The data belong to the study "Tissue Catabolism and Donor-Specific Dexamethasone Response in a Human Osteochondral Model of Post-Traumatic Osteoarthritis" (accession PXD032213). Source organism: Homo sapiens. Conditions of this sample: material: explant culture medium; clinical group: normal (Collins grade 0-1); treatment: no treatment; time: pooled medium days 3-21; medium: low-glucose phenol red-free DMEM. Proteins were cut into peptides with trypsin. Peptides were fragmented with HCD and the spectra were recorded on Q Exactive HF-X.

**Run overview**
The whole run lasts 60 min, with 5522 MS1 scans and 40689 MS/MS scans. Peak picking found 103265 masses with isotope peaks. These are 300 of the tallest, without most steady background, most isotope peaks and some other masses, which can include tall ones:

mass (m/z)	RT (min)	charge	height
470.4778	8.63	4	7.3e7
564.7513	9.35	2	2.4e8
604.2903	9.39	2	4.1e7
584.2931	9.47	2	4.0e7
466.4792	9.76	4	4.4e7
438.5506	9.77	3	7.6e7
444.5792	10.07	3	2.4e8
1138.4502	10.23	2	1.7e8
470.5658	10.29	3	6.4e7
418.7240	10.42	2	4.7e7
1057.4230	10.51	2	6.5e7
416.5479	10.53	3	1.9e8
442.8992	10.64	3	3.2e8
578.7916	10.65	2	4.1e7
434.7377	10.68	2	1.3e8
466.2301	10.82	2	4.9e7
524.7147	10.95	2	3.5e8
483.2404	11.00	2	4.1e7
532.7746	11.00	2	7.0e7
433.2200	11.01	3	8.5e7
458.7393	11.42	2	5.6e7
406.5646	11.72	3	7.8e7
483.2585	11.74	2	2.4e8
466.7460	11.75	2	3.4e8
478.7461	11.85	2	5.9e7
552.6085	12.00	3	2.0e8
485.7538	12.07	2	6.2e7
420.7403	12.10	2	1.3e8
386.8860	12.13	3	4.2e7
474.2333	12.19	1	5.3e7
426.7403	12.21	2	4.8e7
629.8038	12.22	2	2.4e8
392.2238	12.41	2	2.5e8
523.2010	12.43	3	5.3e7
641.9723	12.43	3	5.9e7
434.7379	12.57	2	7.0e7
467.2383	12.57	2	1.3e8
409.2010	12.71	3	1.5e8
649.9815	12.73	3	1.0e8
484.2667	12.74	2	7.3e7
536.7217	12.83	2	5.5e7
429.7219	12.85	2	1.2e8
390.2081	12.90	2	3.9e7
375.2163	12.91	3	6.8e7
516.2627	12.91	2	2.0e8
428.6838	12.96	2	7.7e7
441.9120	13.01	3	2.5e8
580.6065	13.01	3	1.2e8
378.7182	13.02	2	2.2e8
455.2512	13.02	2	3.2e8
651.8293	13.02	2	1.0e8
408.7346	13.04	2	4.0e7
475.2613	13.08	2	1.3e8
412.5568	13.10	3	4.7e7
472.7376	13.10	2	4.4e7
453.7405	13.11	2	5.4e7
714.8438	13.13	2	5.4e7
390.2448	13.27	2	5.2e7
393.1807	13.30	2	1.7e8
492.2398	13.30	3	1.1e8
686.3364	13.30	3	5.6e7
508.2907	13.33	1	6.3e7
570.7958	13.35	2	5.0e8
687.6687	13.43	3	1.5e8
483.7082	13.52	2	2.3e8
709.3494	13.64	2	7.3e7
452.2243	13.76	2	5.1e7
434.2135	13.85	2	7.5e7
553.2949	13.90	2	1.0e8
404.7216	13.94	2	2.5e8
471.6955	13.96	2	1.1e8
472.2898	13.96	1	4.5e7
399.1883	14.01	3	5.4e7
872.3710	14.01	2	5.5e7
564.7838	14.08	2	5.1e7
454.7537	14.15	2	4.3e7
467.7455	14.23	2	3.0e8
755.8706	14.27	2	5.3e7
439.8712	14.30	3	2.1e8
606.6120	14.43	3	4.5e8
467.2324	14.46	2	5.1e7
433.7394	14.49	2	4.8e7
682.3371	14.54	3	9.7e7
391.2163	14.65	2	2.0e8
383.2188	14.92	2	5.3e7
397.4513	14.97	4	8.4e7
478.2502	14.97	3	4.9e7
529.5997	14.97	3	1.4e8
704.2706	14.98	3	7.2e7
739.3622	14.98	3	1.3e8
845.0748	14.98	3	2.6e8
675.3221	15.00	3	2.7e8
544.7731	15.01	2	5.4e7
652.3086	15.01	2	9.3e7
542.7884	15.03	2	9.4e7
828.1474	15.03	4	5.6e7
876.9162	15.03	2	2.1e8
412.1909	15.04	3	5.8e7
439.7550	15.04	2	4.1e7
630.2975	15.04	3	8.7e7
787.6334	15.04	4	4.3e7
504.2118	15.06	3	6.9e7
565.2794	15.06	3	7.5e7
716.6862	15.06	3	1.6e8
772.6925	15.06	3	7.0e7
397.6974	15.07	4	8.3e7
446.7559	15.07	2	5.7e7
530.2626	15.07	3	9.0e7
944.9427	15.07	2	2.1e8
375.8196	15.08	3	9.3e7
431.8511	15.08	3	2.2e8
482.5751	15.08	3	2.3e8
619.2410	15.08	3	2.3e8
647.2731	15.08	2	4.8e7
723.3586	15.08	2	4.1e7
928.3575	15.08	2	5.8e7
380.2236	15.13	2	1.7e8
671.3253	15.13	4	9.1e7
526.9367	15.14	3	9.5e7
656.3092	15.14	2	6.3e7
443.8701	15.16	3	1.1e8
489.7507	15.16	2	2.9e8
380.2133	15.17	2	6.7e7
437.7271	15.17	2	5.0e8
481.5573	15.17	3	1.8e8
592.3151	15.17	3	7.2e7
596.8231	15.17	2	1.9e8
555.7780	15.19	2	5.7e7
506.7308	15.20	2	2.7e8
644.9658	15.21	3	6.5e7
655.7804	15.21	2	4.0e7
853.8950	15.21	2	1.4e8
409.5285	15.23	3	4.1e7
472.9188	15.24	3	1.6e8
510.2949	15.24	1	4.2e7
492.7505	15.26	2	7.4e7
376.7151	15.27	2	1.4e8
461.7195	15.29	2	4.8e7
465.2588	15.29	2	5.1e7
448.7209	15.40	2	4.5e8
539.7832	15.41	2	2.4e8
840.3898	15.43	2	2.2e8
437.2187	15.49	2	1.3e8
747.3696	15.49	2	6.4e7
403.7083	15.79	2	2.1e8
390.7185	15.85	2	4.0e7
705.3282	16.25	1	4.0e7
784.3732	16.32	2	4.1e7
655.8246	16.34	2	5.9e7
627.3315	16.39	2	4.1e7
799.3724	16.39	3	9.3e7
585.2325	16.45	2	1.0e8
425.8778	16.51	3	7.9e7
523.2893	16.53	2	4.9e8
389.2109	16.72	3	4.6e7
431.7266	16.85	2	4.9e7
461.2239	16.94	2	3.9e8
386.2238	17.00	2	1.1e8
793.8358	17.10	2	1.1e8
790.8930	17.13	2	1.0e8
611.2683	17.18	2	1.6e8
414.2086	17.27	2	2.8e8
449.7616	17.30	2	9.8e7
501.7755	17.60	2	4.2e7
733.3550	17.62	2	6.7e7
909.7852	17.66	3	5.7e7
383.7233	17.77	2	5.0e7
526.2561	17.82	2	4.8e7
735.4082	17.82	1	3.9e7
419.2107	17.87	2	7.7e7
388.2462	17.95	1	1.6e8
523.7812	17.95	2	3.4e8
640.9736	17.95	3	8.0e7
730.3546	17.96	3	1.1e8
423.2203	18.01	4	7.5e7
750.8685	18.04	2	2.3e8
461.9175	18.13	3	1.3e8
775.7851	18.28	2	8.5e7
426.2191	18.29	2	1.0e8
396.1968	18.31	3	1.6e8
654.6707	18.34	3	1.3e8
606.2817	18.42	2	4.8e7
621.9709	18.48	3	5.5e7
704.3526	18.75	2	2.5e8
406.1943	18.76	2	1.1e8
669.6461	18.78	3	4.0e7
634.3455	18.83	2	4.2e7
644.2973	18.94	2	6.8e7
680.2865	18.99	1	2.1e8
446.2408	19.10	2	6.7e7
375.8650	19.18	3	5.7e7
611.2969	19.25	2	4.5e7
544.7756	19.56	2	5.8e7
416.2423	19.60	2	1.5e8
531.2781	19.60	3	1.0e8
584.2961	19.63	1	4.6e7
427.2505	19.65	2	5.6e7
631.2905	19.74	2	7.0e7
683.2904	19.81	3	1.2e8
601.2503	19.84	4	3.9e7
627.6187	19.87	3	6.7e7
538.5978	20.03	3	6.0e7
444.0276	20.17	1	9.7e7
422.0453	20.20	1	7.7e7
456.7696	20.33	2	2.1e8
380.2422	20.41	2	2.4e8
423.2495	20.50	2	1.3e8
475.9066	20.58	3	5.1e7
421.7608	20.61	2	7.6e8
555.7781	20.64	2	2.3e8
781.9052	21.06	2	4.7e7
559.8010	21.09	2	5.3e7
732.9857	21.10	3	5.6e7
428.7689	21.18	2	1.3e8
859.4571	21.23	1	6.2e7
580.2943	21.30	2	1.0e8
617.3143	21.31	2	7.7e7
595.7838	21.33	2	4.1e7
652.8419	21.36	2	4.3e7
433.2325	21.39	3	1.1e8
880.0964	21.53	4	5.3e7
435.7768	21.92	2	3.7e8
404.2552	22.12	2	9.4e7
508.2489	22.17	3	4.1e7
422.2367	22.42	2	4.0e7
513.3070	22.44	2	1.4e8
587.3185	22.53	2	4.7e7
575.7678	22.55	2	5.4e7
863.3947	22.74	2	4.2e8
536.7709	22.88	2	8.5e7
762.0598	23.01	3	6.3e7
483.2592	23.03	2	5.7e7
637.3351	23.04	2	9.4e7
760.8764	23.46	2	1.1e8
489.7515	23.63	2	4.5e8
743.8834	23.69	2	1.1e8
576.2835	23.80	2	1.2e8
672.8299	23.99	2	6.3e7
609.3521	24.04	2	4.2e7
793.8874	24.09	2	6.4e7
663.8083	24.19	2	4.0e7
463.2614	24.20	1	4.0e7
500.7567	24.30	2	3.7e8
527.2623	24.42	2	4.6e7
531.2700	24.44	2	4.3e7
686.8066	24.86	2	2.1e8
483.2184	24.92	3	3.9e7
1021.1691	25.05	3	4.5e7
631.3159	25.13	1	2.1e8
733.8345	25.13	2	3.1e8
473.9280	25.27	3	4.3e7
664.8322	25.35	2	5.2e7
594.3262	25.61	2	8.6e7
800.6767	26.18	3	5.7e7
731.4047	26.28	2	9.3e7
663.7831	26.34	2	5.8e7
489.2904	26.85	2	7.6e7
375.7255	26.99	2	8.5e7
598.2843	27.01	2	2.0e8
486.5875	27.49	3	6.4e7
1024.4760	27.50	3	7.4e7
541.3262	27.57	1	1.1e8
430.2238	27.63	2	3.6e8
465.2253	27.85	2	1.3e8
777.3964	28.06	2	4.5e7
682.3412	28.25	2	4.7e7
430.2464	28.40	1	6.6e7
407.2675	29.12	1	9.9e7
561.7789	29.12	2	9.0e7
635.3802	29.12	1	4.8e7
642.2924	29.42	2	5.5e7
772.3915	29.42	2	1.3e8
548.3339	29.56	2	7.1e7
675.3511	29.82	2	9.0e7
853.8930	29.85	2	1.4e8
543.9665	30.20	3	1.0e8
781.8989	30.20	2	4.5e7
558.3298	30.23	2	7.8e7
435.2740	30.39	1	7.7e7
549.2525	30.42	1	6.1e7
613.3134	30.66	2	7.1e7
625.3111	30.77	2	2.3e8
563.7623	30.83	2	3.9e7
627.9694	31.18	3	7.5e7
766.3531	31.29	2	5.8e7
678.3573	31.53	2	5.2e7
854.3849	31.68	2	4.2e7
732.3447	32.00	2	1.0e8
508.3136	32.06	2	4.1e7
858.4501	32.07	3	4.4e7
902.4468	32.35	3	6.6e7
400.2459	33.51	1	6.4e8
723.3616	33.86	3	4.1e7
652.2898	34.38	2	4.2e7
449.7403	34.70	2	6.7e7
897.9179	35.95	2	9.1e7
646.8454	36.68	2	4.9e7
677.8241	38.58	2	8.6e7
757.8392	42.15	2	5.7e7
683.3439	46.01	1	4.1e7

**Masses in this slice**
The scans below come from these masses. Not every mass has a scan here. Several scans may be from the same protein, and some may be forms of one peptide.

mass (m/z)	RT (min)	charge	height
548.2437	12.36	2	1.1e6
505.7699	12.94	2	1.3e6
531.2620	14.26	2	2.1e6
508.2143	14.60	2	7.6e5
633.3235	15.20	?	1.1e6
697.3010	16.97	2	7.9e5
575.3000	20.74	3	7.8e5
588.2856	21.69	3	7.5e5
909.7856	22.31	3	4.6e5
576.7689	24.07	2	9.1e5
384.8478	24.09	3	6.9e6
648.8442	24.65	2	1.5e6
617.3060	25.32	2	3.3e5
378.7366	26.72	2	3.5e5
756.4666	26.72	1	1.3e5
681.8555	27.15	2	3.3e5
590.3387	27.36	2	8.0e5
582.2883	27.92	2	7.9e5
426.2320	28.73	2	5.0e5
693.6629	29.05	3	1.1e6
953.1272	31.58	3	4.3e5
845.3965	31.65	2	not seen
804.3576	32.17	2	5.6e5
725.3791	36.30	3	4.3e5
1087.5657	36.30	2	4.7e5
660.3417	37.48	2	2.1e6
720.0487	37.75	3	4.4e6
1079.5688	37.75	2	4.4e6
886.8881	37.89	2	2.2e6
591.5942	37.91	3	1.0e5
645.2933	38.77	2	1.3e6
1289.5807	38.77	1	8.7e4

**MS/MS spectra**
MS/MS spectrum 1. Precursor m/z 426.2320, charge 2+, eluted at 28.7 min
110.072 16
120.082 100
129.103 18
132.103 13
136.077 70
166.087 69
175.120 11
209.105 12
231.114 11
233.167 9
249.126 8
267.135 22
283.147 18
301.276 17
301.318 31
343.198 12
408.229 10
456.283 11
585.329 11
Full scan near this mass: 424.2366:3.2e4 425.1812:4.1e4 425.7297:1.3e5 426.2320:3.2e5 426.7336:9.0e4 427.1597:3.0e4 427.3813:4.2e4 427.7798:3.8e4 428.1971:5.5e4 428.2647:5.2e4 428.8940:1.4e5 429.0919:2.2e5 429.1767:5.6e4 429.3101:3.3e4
Best hit: KDVLETF
Probability: 0.98
Fragment annotation: y1 at 166.087; y2 at 267.135; b3 at 343.198; b4 at 456.283; b5 at 585.329; y2-H2O at 249.126; Imm-F at 120.082

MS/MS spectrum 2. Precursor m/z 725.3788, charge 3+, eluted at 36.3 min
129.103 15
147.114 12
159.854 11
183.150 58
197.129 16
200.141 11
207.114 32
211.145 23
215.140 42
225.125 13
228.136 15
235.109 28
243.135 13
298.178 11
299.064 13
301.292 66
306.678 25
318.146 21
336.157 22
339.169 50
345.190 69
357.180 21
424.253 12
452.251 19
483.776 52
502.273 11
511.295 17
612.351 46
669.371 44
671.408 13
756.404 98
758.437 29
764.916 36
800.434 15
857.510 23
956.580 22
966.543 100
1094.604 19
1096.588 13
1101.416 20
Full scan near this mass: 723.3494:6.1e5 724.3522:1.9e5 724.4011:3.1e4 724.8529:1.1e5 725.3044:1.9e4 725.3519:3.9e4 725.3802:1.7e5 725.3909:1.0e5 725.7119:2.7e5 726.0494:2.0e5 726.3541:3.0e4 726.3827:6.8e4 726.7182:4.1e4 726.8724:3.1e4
Best hit: SFTLASSETGVGAPISGPGIP(ox)GR
Probability: 0.40
Fragment annotation: y3 at 345.190; y6 at 612.351; y6++ at 306.678; y7 at 669.371; y8 at 756.404; y10 at 966.543; y10++ at 483.776; y12 at 1094.604; b2 at 235.109; b3 at 336.157; b3-H2O at 318.146; b5-H2O at 502.273; a2 at 207.114; internal-PI-CO at 183.150; internal-TL-H2O at 197.129; internal-PI at 211.145; internal-TL at 215.140; internal-VGA at 228.136; internal-PIS at 298.178; internal-PISGP at 452.251

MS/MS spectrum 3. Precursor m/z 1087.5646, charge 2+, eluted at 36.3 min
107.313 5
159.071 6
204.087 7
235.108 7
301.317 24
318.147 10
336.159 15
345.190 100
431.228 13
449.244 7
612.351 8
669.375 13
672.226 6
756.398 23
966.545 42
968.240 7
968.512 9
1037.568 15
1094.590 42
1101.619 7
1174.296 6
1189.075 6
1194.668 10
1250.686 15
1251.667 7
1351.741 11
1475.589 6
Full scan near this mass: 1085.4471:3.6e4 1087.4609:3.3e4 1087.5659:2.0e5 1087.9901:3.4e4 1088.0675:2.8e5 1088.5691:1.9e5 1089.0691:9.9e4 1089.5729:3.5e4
Best hit: SFTLASSETGVGAPISGPGIP(ox)GR
Probability: 0.70
Fragment annotation: y3 at 345.190; y6 at 612.351; y7 at 669.375; y8 at 756.398; y10 at 966.545; y11 at 1037.568; y12 at 1094.590; y14 at 1250.686; y15 at 1351.741; b2 at 235.108; b3 at 336.159; b4 at 449.244; b3-H2O at 318.147; b4-H2O at 431.228

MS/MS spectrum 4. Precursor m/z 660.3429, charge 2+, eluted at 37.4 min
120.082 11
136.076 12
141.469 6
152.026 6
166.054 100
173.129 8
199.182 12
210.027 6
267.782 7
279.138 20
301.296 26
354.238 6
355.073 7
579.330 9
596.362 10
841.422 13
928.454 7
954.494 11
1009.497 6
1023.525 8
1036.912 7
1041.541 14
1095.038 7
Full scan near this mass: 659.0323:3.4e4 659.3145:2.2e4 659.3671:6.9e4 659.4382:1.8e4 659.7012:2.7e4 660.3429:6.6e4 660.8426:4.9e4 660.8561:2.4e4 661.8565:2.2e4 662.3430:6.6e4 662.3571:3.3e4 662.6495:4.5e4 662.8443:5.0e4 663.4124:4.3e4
Best hit: ISQHLDFISIM(ox)
Probability: 0.99
Fragment annotation: y1 at 166.054; y2 at 279.138; b5 at 579.330; b7 at 841.422; b9 at 1041.541; b9-H2O at 1023.525; a2 at 173.129; Imm-F at 120.082

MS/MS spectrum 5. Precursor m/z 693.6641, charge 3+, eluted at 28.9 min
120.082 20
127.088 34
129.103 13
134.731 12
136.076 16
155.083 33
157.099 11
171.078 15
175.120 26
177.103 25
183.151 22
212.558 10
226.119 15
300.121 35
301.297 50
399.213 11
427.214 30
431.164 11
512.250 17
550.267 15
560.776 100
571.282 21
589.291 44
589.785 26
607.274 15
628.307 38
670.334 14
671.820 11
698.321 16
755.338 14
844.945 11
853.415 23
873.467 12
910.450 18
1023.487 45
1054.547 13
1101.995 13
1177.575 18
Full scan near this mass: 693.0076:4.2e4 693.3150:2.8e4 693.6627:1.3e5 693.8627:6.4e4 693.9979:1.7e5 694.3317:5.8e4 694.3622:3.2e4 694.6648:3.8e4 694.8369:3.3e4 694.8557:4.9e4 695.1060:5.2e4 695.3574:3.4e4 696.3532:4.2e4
Best hit: GFP(ox)GEMGPIGPP(ox)GPQGPP(ox)GER
Probability: 0.30
Fragment annotation: y1 at 175.120; y5 at 571.282; y6 at 628.307; y8 at 853.415; y8++ at 427.214; y9 at 910.450; y10 at 1023.487; y10++ at 512.250; y11++ at 560.776; y12 at 1177.575; y12++ at 589.291; a2 at 177.103; internal-GP-CO at 127.088; internal-GP at 155.083; internal-P(ox)G at 171.078; internal-PQ at 226.119; internal-P(ox)GE at 300.121; internal-P(ox)GEM at 431.164; internal-PP(ox)GPQG at 550.267; Imm-F at 120.082

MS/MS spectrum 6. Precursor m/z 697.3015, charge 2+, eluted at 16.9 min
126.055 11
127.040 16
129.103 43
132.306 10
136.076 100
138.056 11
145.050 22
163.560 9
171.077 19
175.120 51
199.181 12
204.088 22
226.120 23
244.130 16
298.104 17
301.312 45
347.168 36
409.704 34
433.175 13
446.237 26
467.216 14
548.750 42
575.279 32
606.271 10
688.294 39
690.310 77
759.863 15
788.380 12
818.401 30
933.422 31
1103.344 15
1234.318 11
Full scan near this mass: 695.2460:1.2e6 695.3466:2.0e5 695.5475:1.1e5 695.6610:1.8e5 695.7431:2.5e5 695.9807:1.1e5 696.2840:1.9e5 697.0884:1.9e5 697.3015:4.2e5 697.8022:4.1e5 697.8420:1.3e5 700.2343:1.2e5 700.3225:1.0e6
Best hit: (pyro)-QADYDKDEVGDR
Probability: 0.99
Fragment annotation: y1 at 175.120; y3 at 347.168; y4 at 446.237; y5 at 575.279; y6 at 690.310; y7 at 818.401; y7++ at 409.704; y8 at 933.422; y8++ at 467.216; y9++ at 548.750; b3 at 298.104; p-H2O++ at 688.294; internal-DK at 244.130; Imm-Y at 136.076

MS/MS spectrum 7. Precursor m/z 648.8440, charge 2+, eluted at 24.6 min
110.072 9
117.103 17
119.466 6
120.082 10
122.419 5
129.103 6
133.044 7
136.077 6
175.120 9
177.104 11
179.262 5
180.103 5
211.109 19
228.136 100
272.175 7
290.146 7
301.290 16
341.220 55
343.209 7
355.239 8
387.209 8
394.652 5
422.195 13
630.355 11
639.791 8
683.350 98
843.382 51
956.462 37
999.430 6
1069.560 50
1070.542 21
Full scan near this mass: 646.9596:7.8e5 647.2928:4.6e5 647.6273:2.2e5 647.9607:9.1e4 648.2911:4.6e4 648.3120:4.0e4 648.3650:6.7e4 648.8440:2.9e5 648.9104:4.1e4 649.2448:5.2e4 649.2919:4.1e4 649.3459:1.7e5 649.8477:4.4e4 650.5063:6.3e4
Best hit: VQLLC(cam)PGGEAPR
Probability: 0.99
Fragment annotation: y1 at 175.120; y2 at 272.175; y3 at 343.209; y7 at 683.350; y8 at 843.382; y8++ at 422.195; y9 at 956.462; y10 at 1069.560; b2 at 228.136; b3 at 341.220; b2-NH3 at 211.109; internal-LLC(cam) at 387.209; Imm-C(cam) at 133.044

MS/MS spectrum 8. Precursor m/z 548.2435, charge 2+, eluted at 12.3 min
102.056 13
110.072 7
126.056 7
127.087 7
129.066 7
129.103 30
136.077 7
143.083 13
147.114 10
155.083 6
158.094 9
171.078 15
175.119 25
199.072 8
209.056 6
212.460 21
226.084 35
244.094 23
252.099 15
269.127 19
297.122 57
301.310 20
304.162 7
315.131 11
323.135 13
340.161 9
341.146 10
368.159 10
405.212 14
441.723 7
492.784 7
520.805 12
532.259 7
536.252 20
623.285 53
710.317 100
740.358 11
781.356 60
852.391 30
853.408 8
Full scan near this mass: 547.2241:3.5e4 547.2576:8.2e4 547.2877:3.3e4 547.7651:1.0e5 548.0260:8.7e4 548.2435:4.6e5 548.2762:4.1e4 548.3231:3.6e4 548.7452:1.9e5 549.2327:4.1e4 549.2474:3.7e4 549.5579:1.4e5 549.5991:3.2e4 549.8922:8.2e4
Best hit: ENAASSMTER
Probability: 0.99
Fragment annotation: y1 at 175.119; y2 at 304.162; y3 at 405.212; y4 at 536.252; y5 at 623.285; y6 at 710.317; y7 at 781.356; y8 at 852.391; b2 at 244.094; b3 at 315.131; y1-NH3 at 158.094; b2-H2O at 226.084; b3-H2O at 297.122; b4-H2O at 368.159; a1 at 102.056; internal-AA at 143.083

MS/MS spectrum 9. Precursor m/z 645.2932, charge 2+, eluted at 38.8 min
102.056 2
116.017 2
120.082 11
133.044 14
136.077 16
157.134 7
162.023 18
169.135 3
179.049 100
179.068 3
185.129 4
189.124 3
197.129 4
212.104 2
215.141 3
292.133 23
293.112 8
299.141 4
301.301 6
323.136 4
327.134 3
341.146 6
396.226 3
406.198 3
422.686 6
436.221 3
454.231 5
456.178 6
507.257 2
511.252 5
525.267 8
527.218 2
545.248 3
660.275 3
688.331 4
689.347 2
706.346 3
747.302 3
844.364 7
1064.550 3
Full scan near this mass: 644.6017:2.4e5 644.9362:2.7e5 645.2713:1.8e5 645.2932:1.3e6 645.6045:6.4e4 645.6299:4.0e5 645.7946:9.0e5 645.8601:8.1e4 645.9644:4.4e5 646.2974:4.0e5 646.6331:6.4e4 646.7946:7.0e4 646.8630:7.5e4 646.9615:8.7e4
Best hit: EAGTLAYYEIC(cam)
Probability: 0.90
Fragment annotation: y1 at 179.049; y2 at 292.133; y5 at 747.302; b7 at 706.346; b4-H2O at 341.146; b5-H2O at 454.231; b6-H2O at 525.267; b7-H2O at 688.331; a1 at 102.056; internal-LA-CO at 157.134; internal-LA at 185.129; internal-TL-H2O at 197.129; internal-TL at 215.141; internal-YE at 293.112; internal-YY-CO at 299.141; internal-YY at 327.134; internal-YEI at 406.198; internal-YYE at 456.178; internal-LAYY at 511.252; Imm-C(cam) at 133.044; Imm-Y at 136.077

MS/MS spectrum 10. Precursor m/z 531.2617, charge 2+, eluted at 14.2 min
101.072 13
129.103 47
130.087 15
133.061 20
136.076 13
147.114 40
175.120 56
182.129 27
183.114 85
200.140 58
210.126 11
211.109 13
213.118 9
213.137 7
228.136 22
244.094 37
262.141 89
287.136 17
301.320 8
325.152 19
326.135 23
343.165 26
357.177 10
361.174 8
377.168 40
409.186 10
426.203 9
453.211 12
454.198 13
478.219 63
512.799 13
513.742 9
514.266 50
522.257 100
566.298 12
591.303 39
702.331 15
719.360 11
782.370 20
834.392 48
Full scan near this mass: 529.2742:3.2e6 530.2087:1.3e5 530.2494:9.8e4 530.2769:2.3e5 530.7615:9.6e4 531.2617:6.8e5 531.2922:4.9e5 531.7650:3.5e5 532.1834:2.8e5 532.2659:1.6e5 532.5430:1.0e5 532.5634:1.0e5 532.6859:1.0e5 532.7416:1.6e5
Best hit: QVDQLTN(deam)DK
Probability: 0.99
Fragment annotation: y1 at 147.114; y2 at 262.141; y3 at 377.168; y4 at 478.219; y5 at 591.303; y6 at 719.360; y7 at 834.392; b2 at 228.136; b3 at 343.165; y1-H2O at 129.103; y1-NH3 at 130.087; y6-NH3 at 702.331; y7-NH3++ at 409.186; b2-H2O at 210.126; b2-NH3 at 211.109; b3-H2O at 325.152; b3-NH3 at 326.135; b4-H2O at 453.211; b4-NH3 at 454.198; b5-H2O at 566.298; b7-H2O at 782.370; a1 at 101.072; a2 at 200.140; p-H2O++ at 522.257; internal-DQ at 244.094; internal-DQL at 357.177

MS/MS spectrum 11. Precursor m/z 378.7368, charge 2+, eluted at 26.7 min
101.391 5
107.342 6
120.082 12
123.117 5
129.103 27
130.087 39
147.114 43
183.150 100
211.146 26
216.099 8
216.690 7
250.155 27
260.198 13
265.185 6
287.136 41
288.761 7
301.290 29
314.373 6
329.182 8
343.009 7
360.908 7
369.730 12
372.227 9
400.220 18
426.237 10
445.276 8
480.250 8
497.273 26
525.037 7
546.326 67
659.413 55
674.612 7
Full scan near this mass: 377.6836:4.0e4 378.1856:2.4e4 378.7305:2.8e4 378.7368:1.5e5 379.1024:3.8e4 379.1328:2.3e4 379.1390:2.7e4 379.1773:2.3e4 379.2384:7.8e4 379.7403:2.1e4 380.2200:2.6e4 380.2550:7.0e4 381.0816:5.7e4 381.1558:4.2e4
Best hit: PLTNAIK
Probability: 0.99
Fragment annotation: y1 at 147.114; y2 at 260.198; y4 at 445.276; y5 at 546.326; y6 at 659.413; b2 at 211.146; b4 at 426.237; b5 at 497.273; y1-H2O at 129.103; y1-NH3 at 130.087; b5-NH3 at 480.250; a2 at 183.150; p-H2O++ at 369.730; internal-TN at 216.099; internal-TNA at 287.136; internal-LTN at 329.182; internal-LTNA at 400.220

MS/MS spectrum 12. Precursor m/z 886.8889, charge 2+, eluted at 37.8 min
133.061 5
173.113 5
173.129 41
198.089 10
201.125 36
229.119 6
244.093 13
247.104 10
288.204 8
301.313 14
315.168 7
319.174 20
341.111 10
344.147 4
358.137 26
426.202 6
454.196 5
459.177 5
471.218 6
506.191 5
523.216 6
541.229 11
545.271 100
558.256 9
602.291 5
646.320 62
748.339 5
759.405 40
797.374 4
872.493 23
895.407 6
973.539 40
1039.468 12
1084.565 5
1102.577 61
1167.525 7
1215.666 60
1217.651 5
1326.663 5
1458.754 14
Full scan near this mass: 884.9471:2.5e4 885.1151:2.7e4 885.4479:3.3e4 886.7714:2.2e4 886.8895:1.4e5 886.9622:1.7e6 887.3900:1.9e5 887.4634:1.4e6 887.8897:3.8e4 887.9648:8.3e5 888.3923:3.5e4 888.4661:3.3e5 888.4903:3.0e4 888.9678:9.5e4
Best hit: DLDDFQGSFC(cam)GQDLR
Probability: 0.90
Fragment annotation: y2 at 288.204; y6 at 748.339; y7 at 895.407; y9 at 1039.468; y10 at 1167.525; b2 at 229.119; b3 at 344.147; b4 at 459.177; a2 at 201.125

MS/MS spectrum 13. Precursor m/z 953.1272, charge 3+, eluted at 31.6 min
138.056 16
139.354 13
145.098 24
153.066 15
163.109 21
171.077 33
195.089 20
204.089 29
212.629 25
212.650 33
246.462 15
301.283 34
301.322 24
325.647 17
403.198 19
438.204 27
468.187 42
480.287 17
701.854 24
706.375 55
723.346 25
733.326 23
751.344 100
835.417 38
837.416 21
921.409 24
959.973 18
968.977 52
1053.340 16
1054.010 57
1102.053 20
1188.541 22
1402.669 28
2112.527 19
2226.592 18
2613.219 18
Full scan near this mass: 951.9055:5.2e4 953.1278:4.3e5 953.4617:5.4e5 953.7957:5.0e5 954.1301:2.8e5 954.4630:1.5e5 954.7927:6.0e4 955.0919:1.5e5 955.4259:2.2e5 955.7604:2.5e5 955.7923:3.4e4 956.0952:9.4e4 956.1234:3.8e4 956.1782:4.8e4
Best hit: unknown

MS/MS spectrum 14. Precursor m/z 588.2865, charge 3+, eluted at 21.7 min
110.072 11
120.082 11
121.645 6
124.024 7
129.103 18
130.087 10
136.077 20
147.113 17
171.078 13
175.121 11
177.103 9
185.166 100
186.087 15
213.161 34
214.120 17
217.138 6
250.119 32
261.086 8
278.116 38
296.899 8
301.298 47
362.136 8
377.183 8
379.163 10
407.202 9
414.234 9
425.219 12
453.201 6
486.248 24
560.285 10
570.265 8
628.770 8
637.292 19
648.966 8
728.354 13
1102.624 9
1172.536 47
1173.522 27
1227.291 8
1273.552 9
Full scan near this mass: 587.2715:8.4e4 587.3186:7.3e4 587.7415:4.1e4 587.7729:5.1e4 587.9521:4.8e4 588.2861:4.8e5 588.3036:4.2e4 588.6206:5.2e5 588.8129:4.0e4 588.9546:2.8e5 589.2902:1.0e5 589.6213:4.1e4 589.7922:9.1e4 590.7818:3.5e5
Best hit: IVNYTPDMTHSEVEK
Probability: 0.90
Fragment annotation: y1 at 147.113; y6 at 728.354; y11 at 1273.552; y11++ at 637.292; b2 at 213.161; b10 at 1172.536; y1-H2O at 129.103; y1-NH3 at 130.087; y4-H2O at 486.248; y11-NH3++ at 628.770; a2 at 185.166; internal-VN at 214.120; internal-NY-CO at 250.119; internal-NY at 278.116; internal-VNY at 377.183; internal-NYT at 379.163; Imm-H at 110.072; Imm-Y at 136.077

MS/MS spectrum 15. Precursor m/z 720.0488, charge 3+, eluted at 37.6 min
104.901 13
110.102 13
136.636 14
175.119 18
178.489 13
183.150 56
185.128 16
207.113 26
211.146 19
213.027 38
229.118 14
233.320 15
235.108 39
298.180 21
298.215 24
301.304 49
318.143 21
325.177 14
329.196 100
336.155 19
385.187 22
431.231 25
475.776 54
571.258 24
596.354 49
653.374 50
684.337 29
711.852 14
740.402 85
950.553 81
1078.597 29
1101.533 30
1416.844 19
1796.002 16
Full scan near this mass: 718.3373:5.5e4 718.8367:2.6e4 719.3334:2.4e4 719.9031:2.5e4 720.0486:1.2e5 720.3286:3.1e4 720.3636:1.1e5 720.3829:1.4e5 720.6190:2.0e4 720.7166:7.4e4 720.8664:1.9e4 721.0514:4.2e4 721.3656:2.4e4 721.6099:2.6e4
Best hit: SFTLASSETGVGAPISGPGIPGR
Probability: 0.90
Fragment annotation: y1 at 175.119; y3 at 329.196; y6 at 596.354; y7 at 653.374; y8 at 740.402; y10 at 950.553; y10++ at 475.776; y12 at 1078.597; b2 at 235.108; b3 at 336.155; b3-H2O at 318.143; b4-H2O at 431.231; a2 at 207.113; internal-PI-CO at 183.150; internal-LA at 185.128; internal-PI at 211.146

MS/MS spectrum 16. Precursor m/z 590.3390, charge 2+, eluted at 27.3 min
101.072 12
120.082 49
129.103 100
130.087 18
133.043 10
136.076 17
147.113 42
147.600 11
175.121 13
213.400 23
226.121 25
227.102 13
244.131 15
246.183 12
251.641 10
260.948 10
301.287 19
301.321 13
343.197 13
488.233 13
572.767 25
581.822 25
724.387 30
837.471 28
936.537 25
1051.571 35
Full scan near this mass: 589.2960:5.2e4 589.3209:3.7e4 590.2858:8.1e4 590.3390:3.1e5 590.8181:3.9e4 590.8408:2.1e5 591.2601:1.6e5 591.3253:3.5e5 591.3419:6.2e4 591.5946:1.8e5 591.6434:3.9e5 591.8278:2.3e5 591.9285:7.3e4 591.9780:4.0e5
Best hit: KDVLETFTVK
Probability: 0.99
Fragment annotation: y1 at 147.113; y2 at 246.183; y6 at 724.387; y7 at 837.471; y8 at 936.537; y9 at 1051.571; b2 at 244.131; b3 at 343.197; y1-H2O at 129.103; y1-NH3 at 130.087; b2-H2O at 226.121; b2-NH3 at 227.102; p-NH3++ at 581.822; Imm-F at 120.082

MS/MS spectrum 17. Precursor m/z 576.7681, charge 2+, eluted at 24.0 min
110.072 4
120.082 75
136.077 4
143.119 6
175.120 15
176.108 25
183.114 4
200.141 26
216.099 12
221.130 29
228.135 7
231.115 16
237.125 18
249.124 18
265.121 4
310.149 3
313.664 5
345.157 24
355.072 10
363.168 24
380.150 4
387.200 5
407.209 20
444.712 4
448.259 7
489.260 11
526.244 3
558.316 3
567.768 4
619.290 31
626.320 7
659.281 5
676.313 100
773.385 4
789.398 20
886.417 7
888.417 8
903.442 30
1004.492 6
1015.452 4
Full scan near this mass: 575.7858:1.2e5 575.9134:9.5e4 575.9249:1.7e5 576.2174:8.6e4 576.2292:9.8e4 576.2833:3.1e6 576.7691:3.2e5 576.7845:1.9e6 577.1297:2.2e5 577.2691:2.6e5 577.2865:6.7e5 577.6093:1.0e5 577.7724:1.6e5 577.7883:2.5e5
Best hit: TYDFHGAWR
Probability: 0.95
Fragment annotation: y1 at 175.120; y4 at 489.260; y5 at 626.320; y5++ at 313.664; y6 at 773.385; y6++ at 387.200; y7 at 888.417; y7++ at 444.712; y8++ at 526.244; b2 at 265.121; b3 at 380.150; a2 at 237.125; p-H2O++ at 567.768; Imm-H at 110.072; Imm-F at 120.082; Imm-Y at 136.077

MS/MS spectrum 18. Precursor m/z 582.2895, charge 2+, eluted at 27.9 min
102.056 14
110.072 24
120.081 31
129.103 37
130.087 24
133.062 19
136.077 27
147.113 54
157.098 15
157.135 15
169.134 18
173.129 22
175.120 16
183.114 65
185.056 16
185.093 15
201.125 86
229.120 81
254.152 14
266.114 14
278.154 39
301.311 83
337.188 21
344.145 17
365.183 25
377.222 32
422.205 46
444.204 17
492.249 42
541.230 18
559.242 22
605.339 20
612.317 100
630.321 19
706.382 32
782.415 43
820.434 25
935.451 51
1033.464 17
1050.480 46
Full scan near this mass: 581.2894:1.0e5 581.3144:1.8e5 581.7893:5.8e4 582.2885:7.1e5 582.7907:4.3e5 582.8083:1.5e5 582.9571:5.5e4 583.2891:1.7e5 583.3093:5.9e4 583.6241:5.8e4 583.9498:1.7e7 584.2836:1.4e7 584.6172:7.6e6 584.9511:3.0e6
Best hit: LDDNTLDVMK
Probability: 0.99
Fragment annotation: y1 at 147.113; y2 at 278.154; y3 at 377.222; y4 at 492.249; y5 at 605.339; y6 at 706.382; y7 at 820.434; y8 at 935.451; y9 at 1050.480; b2 at 229.120; b3 at 344.145; b5 at 559.242; y1-H2O at 129.103; y1-NH3 at 130.087; y9-NH3 at 1033.464; b5-H2O at 541.230; a2 at 201.125

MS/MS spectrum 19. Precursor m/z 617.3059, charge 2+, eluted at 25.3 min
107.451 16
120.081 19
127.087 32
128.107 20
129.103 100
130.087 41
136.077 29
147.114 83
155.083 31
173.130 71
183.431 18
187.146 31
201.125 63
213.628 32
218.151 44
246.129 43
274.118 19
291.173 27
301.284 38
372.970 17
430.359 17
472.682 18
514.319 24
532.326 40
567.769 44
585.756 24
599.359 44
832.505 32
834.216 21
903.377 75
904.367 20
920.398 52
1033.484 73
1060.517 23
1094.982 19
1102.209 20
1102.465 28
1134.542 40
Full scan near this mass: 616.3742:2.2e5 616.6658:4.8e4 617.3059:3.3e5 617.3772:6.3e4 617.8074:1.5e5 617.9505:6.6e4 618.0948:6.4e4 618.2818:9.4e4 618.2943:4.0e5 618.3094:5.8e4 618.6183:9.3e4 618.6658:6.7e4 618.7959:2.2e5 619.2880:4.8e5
Best hit: VTIDSSYDIAK plus a sodium ion in place of a proton (+21.982 Da), site not determined
Probability: 0.90
Fragment annotation: y1 at 147.114; y2 at 218.151; y8 at 920.398; y9 at 1033.484; y10 at 1134.542; y10++ at 567.769; b2 at 201.125; b8 at 903.377; y1-H2O at 129.103; y1-NH3 at 130.087; a2 at 173.130; Imm-Y at 136.077

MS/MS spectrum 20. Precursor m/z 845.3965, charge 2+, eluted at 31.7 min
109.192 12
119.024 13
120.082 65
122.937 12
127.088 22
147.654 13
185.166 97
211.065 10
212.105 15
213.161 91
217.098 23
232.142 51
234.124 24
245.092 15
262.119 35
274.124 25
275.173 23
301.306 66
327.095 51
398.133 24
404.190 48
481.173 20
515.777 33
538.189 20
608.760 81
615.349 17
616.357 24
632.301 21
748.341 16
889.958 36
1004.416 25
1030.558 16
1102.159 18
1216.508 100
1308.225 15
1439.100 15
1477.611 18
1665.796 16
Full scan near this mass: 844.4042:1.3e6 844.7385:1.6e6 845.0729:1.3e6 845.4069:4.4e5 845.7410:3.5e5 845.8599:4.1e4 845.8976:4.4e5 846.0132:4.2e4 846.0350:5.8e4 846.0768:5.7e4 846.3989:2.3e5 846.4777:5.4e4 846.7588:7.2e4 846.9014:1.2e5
Best hit: LVFNPDQEDLDGDGR
Probability: 0.90
Fragment annotation: y2 at 232.142; y4 at 404.190; y6 at 632.301; y9 at 1004.416; y11 at 1216.508; y11++ at 608.760; y13 at 1477.611; b2 at 213.161; a2 at 185.166; internal-NP at 212.105; internal-FN-CO at 234.124; internal-FN at 262.119; Imm-F at 120.082

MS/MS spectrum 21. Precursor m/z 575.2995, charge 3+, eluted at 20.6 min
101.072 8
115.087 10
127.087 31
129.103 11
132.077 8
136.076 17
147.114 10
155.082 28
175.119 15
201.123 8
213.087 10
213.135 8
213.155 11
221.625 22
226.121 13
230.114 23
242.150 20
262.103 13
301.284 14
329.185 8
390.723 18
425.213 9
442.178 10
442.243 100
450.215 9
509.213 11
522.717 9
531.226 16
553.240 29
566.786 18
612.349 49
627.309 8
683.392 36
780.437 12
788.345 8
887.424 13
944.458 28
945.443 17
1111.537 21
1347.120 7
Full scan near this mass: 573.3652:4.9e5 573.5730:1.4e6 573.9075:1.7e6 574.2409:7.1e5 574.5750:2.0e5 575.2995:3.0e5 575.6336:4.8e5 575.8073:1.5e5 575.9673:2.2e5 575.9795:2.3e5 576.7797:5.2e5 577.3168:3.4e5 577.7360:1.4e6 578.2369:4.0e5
Best hit: GPYGP(ox)KGDVGPAGLP(ox)GPR
Probability: 0.30
Fragment annotation: y1 at 175.119; y4 at 442.243; y4++ at 221.625; y6 at 612.349; y7 at 683.392; y8 at 780.437; y8++ at 390.723; b2 at 155.082; b9 at 887.424; b10 at 944.458; y4-NH3 at 425.213; a2 at 127.087; internal-GPA at 226.121; internal-P(ox)K at 242.150; Imm-Y at 136.076

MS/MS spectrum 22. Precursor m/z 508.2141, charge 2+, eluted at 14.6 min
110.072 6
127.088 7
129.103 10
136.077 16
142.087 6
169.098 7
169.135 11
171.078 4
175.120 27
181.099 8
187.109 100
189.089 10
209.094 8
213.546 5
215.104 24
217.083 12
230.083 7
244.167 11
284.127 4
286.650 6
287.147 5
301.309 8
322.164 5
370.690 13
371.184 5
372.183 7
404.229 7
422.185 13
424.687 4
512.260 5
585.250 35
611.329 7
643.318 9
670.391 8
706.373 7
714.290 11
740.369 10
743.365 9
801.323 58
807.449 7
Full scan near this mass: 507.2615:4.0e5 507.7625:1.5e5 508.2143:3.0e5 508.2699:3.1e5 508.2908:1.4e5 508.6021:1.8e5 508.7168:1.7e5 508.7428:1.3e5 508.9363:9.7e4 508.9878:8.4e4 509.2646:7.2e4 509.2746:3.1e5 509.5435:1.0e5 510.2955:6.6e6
Best hit: DVSEYSC(cam)R
Probability: 0.99
Fragment annotation: y1 at 175.120; y3 at 422.185; y4 at 585.250; y5 at 714.290; y6 at 801.323; b2 at 215.104; b3-H2O at 284.127; a2 at 187.109; internal-SE-CO at 189.089; internal-SE at 217.083; Imm-Y at 136.077

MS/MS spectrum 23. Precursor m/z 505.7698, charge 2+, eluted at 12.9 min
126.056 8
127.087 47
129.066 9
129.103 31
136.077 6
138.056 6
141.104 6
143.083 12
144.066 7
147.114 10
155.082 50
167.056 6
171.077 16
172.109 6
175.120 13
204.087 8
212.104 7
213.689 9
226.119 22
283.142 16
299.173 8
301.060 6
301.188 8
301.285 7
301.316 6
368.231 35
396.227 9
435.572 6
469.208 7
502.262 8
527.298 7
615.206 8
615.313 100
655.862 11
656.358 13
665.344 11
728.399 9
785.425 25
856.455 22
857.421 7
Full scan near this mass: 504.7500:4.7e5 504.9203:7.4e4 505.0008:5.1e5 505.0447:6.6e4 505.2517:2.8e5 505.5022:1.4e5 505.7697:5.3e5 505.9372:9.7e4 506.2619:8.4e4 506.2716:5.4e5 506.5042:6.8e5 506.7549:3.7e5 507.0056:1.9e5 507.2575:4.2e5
Best hit: GPAGLP(ox)GGP(ox)GAK
Probability: 0.75
Fragment annotation: y1 at 147.114; y6 at 502.262; y7 at 615.313; y8 at 728.399; y9 at 785.425; y10 at 856.455; b2 at 155.082; b3 at 226.119; b4 at 283.142; b5 at 396.227; y1-H2O at 129.103; a2 at 127.087; a5 at 368.231; internal-AG at 129.066; internal-P(ox)G-CO at 143.083; internal-P(ox)G at 171.077; internal-P(ox)GGP(ox)GA at 469.208

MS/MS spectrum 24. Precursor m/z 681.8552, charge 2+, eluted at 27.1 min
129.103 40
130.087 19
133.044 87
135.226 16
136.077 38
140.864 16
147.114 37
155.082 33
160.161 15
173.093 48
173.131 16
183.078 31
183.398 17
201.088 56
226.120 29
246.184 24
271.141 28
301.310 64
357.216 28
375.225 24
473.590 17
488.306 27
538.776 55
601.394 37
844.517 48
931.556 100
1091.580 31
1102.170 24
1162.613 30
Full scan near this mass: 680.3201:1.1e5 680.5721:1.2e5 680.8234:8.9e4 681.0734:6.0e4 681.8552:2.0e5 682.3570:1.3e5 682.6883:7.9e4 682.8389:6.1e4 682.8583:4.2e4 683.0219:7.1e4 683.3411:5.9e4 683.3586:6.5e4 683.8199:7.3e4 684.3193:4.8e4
Best hit: EAAC(cam)SSGVLLEVK
Probability: 0.99
Fragment annotation: y1 at 147.114; y2 at 246.184; y3 at 375.225; y4 at 488.306; y5 at 601.394; y8 at 844.517; y9 at 931.556; y10 at 1091.580; y11 at 1162.613; b2 at 201.088; y1-H2O at 129.103; y1-NH3 at 130.087; y3-H2O at 357.216; b2-H2O at 183.078; a2 at 173.093; Imm-C(cam) at 133.044

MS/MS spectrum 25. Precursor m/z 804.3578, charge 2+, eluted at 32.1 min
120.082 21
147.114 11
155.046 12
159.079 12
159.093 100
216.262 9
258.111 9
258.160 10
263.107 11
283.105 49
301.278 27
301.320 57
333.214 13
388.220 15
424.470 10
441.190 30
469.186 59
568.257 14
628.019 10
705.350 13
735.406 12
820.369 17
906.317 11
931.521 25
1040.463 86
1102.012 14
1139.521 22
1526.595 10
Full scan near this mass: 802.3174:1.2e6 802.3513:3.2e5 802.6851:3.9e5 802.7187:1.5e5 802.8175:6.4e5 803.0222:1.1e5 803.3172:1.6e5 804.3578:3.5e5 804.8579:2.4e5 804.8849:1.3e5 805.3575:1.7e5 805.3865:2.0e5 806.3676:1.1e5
Best hit: GN(-nh3)QWVGYDDQESVK
Probability: 0.60
Competing matches: GNQ(-nh3)WVGYDDQESVK (prob. 0.10)
The doubt is over which residue is modified.
Fragment annotation for the first candidate: y1 at 147.114; y3 at 333.214; y6 at 705.350; y7 at 820.369; y9 at 1040.463; y10 at 1139.521; b2 at 155.046; b3 at 283.105; b4 at 469.186; b5 at 568.257; a4 at 441.190; internal-QE at 258.111; Imm-W at 159.093

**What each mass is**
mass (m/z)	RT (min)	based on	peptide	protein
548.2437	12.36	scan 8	ENAASSMTER	MMP13
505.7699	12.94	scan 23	GPAGLP(ox)GGP(ox)GAK (uncertain)	COL10A1, if the peptide is right
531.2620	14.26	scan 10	QVDQLTN(deam)DK	VIM
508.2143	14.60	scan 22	DVSEYSC(cam)R	SOST
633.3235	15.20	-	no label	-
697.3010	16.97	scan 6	(pyro)-QADYDKDEVGDR	THBS2
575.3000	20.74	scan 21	GPYGP(ox)KGDVGPAGLP(ox)GPR (only a guess)	COL10A1, if the peptide is right
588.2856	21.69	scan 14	IVNYTPDMTHSEVEK	MMP13
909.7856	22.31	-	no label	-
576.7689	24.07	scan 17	TYDFHGAWR	CHI3L1
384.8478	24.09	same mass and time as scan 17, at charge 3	TYDFHGAWR	CHI3L1
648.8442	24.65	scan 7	VQLLC(cam)PGGEAPR	SOST
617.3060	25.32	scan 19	VTIDSSYDIAK with a sodium ion in place of a proton (+21.982 Da); the site is not settled	CHI3L1
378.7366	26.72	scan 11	PLTNAIK	CHI3L1
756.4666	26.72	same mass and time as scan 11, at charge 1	PLTNAIK	CHI3L1
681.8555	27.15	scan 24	EAAC(cam)SSGVLLEVK	FST
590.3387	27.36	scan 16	KDVLETFTVK	CD9
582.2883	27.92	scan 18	LDDNTLDVMK	MMP13
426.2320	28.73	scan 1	KDVLETF	CD9
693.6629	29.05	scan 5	GFP(ox)GEMGPIGPP(ox)GPQGPP(ox)GER (only a guess)	COL10A1, if the peptide is right
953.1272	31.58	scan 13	no label	-
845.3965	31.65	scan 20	LVFNPDQEDLDGDGR	THBS2
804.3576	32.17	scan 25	GN(-nh3)QWVGYDDQESVK (uncertain)	CHI3L1, if the peptide is right
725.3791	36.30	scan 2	SFTLASSETGVGAPISGPGIP(ox)GR (only a guess)	CHI3L1, if the peptide is right
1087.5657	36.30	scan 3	SFTLASSETGVGAPISGPGIP(ox)GR (uncertain)	CHI3L1, if the peptide is right
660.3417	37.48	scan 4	ISQHLDFISIM(ox)	CHI3L1
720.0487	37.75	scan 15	SFTLASSETGVGAPISGPGIPGR	CHI3L1
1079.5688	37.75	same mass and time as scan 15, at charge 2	SFTLASSETGVGAPISGPGIPGR	CHI3L1
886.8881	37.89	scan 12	DLDDFQGSFC(cam)GQDLR	CHI3L1
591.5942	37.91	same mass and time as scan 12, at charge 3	DLDDFQGSFC(cam)GQDLR	CHI3L1
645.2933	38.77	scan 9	EAGTLAYYEIC(cam)	CHI3L1
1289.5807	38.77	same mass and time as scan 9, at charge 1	EAGTLAYYEIC(cam)	CHI3L1

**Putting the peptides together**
- Scans 1 and 16: 2 peptides of CD9 antigen (CD9, P21926). These scans cover residues 170-179 of its 228 residues.
- Scans 4, 9, 11, 12, 15, 17 and 19: 7 peptides of Chitinase-3-like protein 1 (CHI3L1, P36222). These scans cover residues 183-213, 264-286, 290-300, 355-369 and 371-377 of its 383 residues. Scans 2, 3 and 25 may belong here too.
- Scans 6 and 20: 2 peptides of Thrombospondin-2 (THBS2, P35442). These scans cover residues 764-775 and 914-928 of its 1172 residues.
- Scans 7 and 22: 2 peptides of Sclerostin (SOST, Q9BQB4). These scans cover residues 74-81 and 144-155 of its 213 residues.
- Scans 8, 14 and 18: 3 peptides of Collagenase 3 (MMP13, P45452). These scans cover residues 58-67, 83-92 and 122-136 of its 471 residues.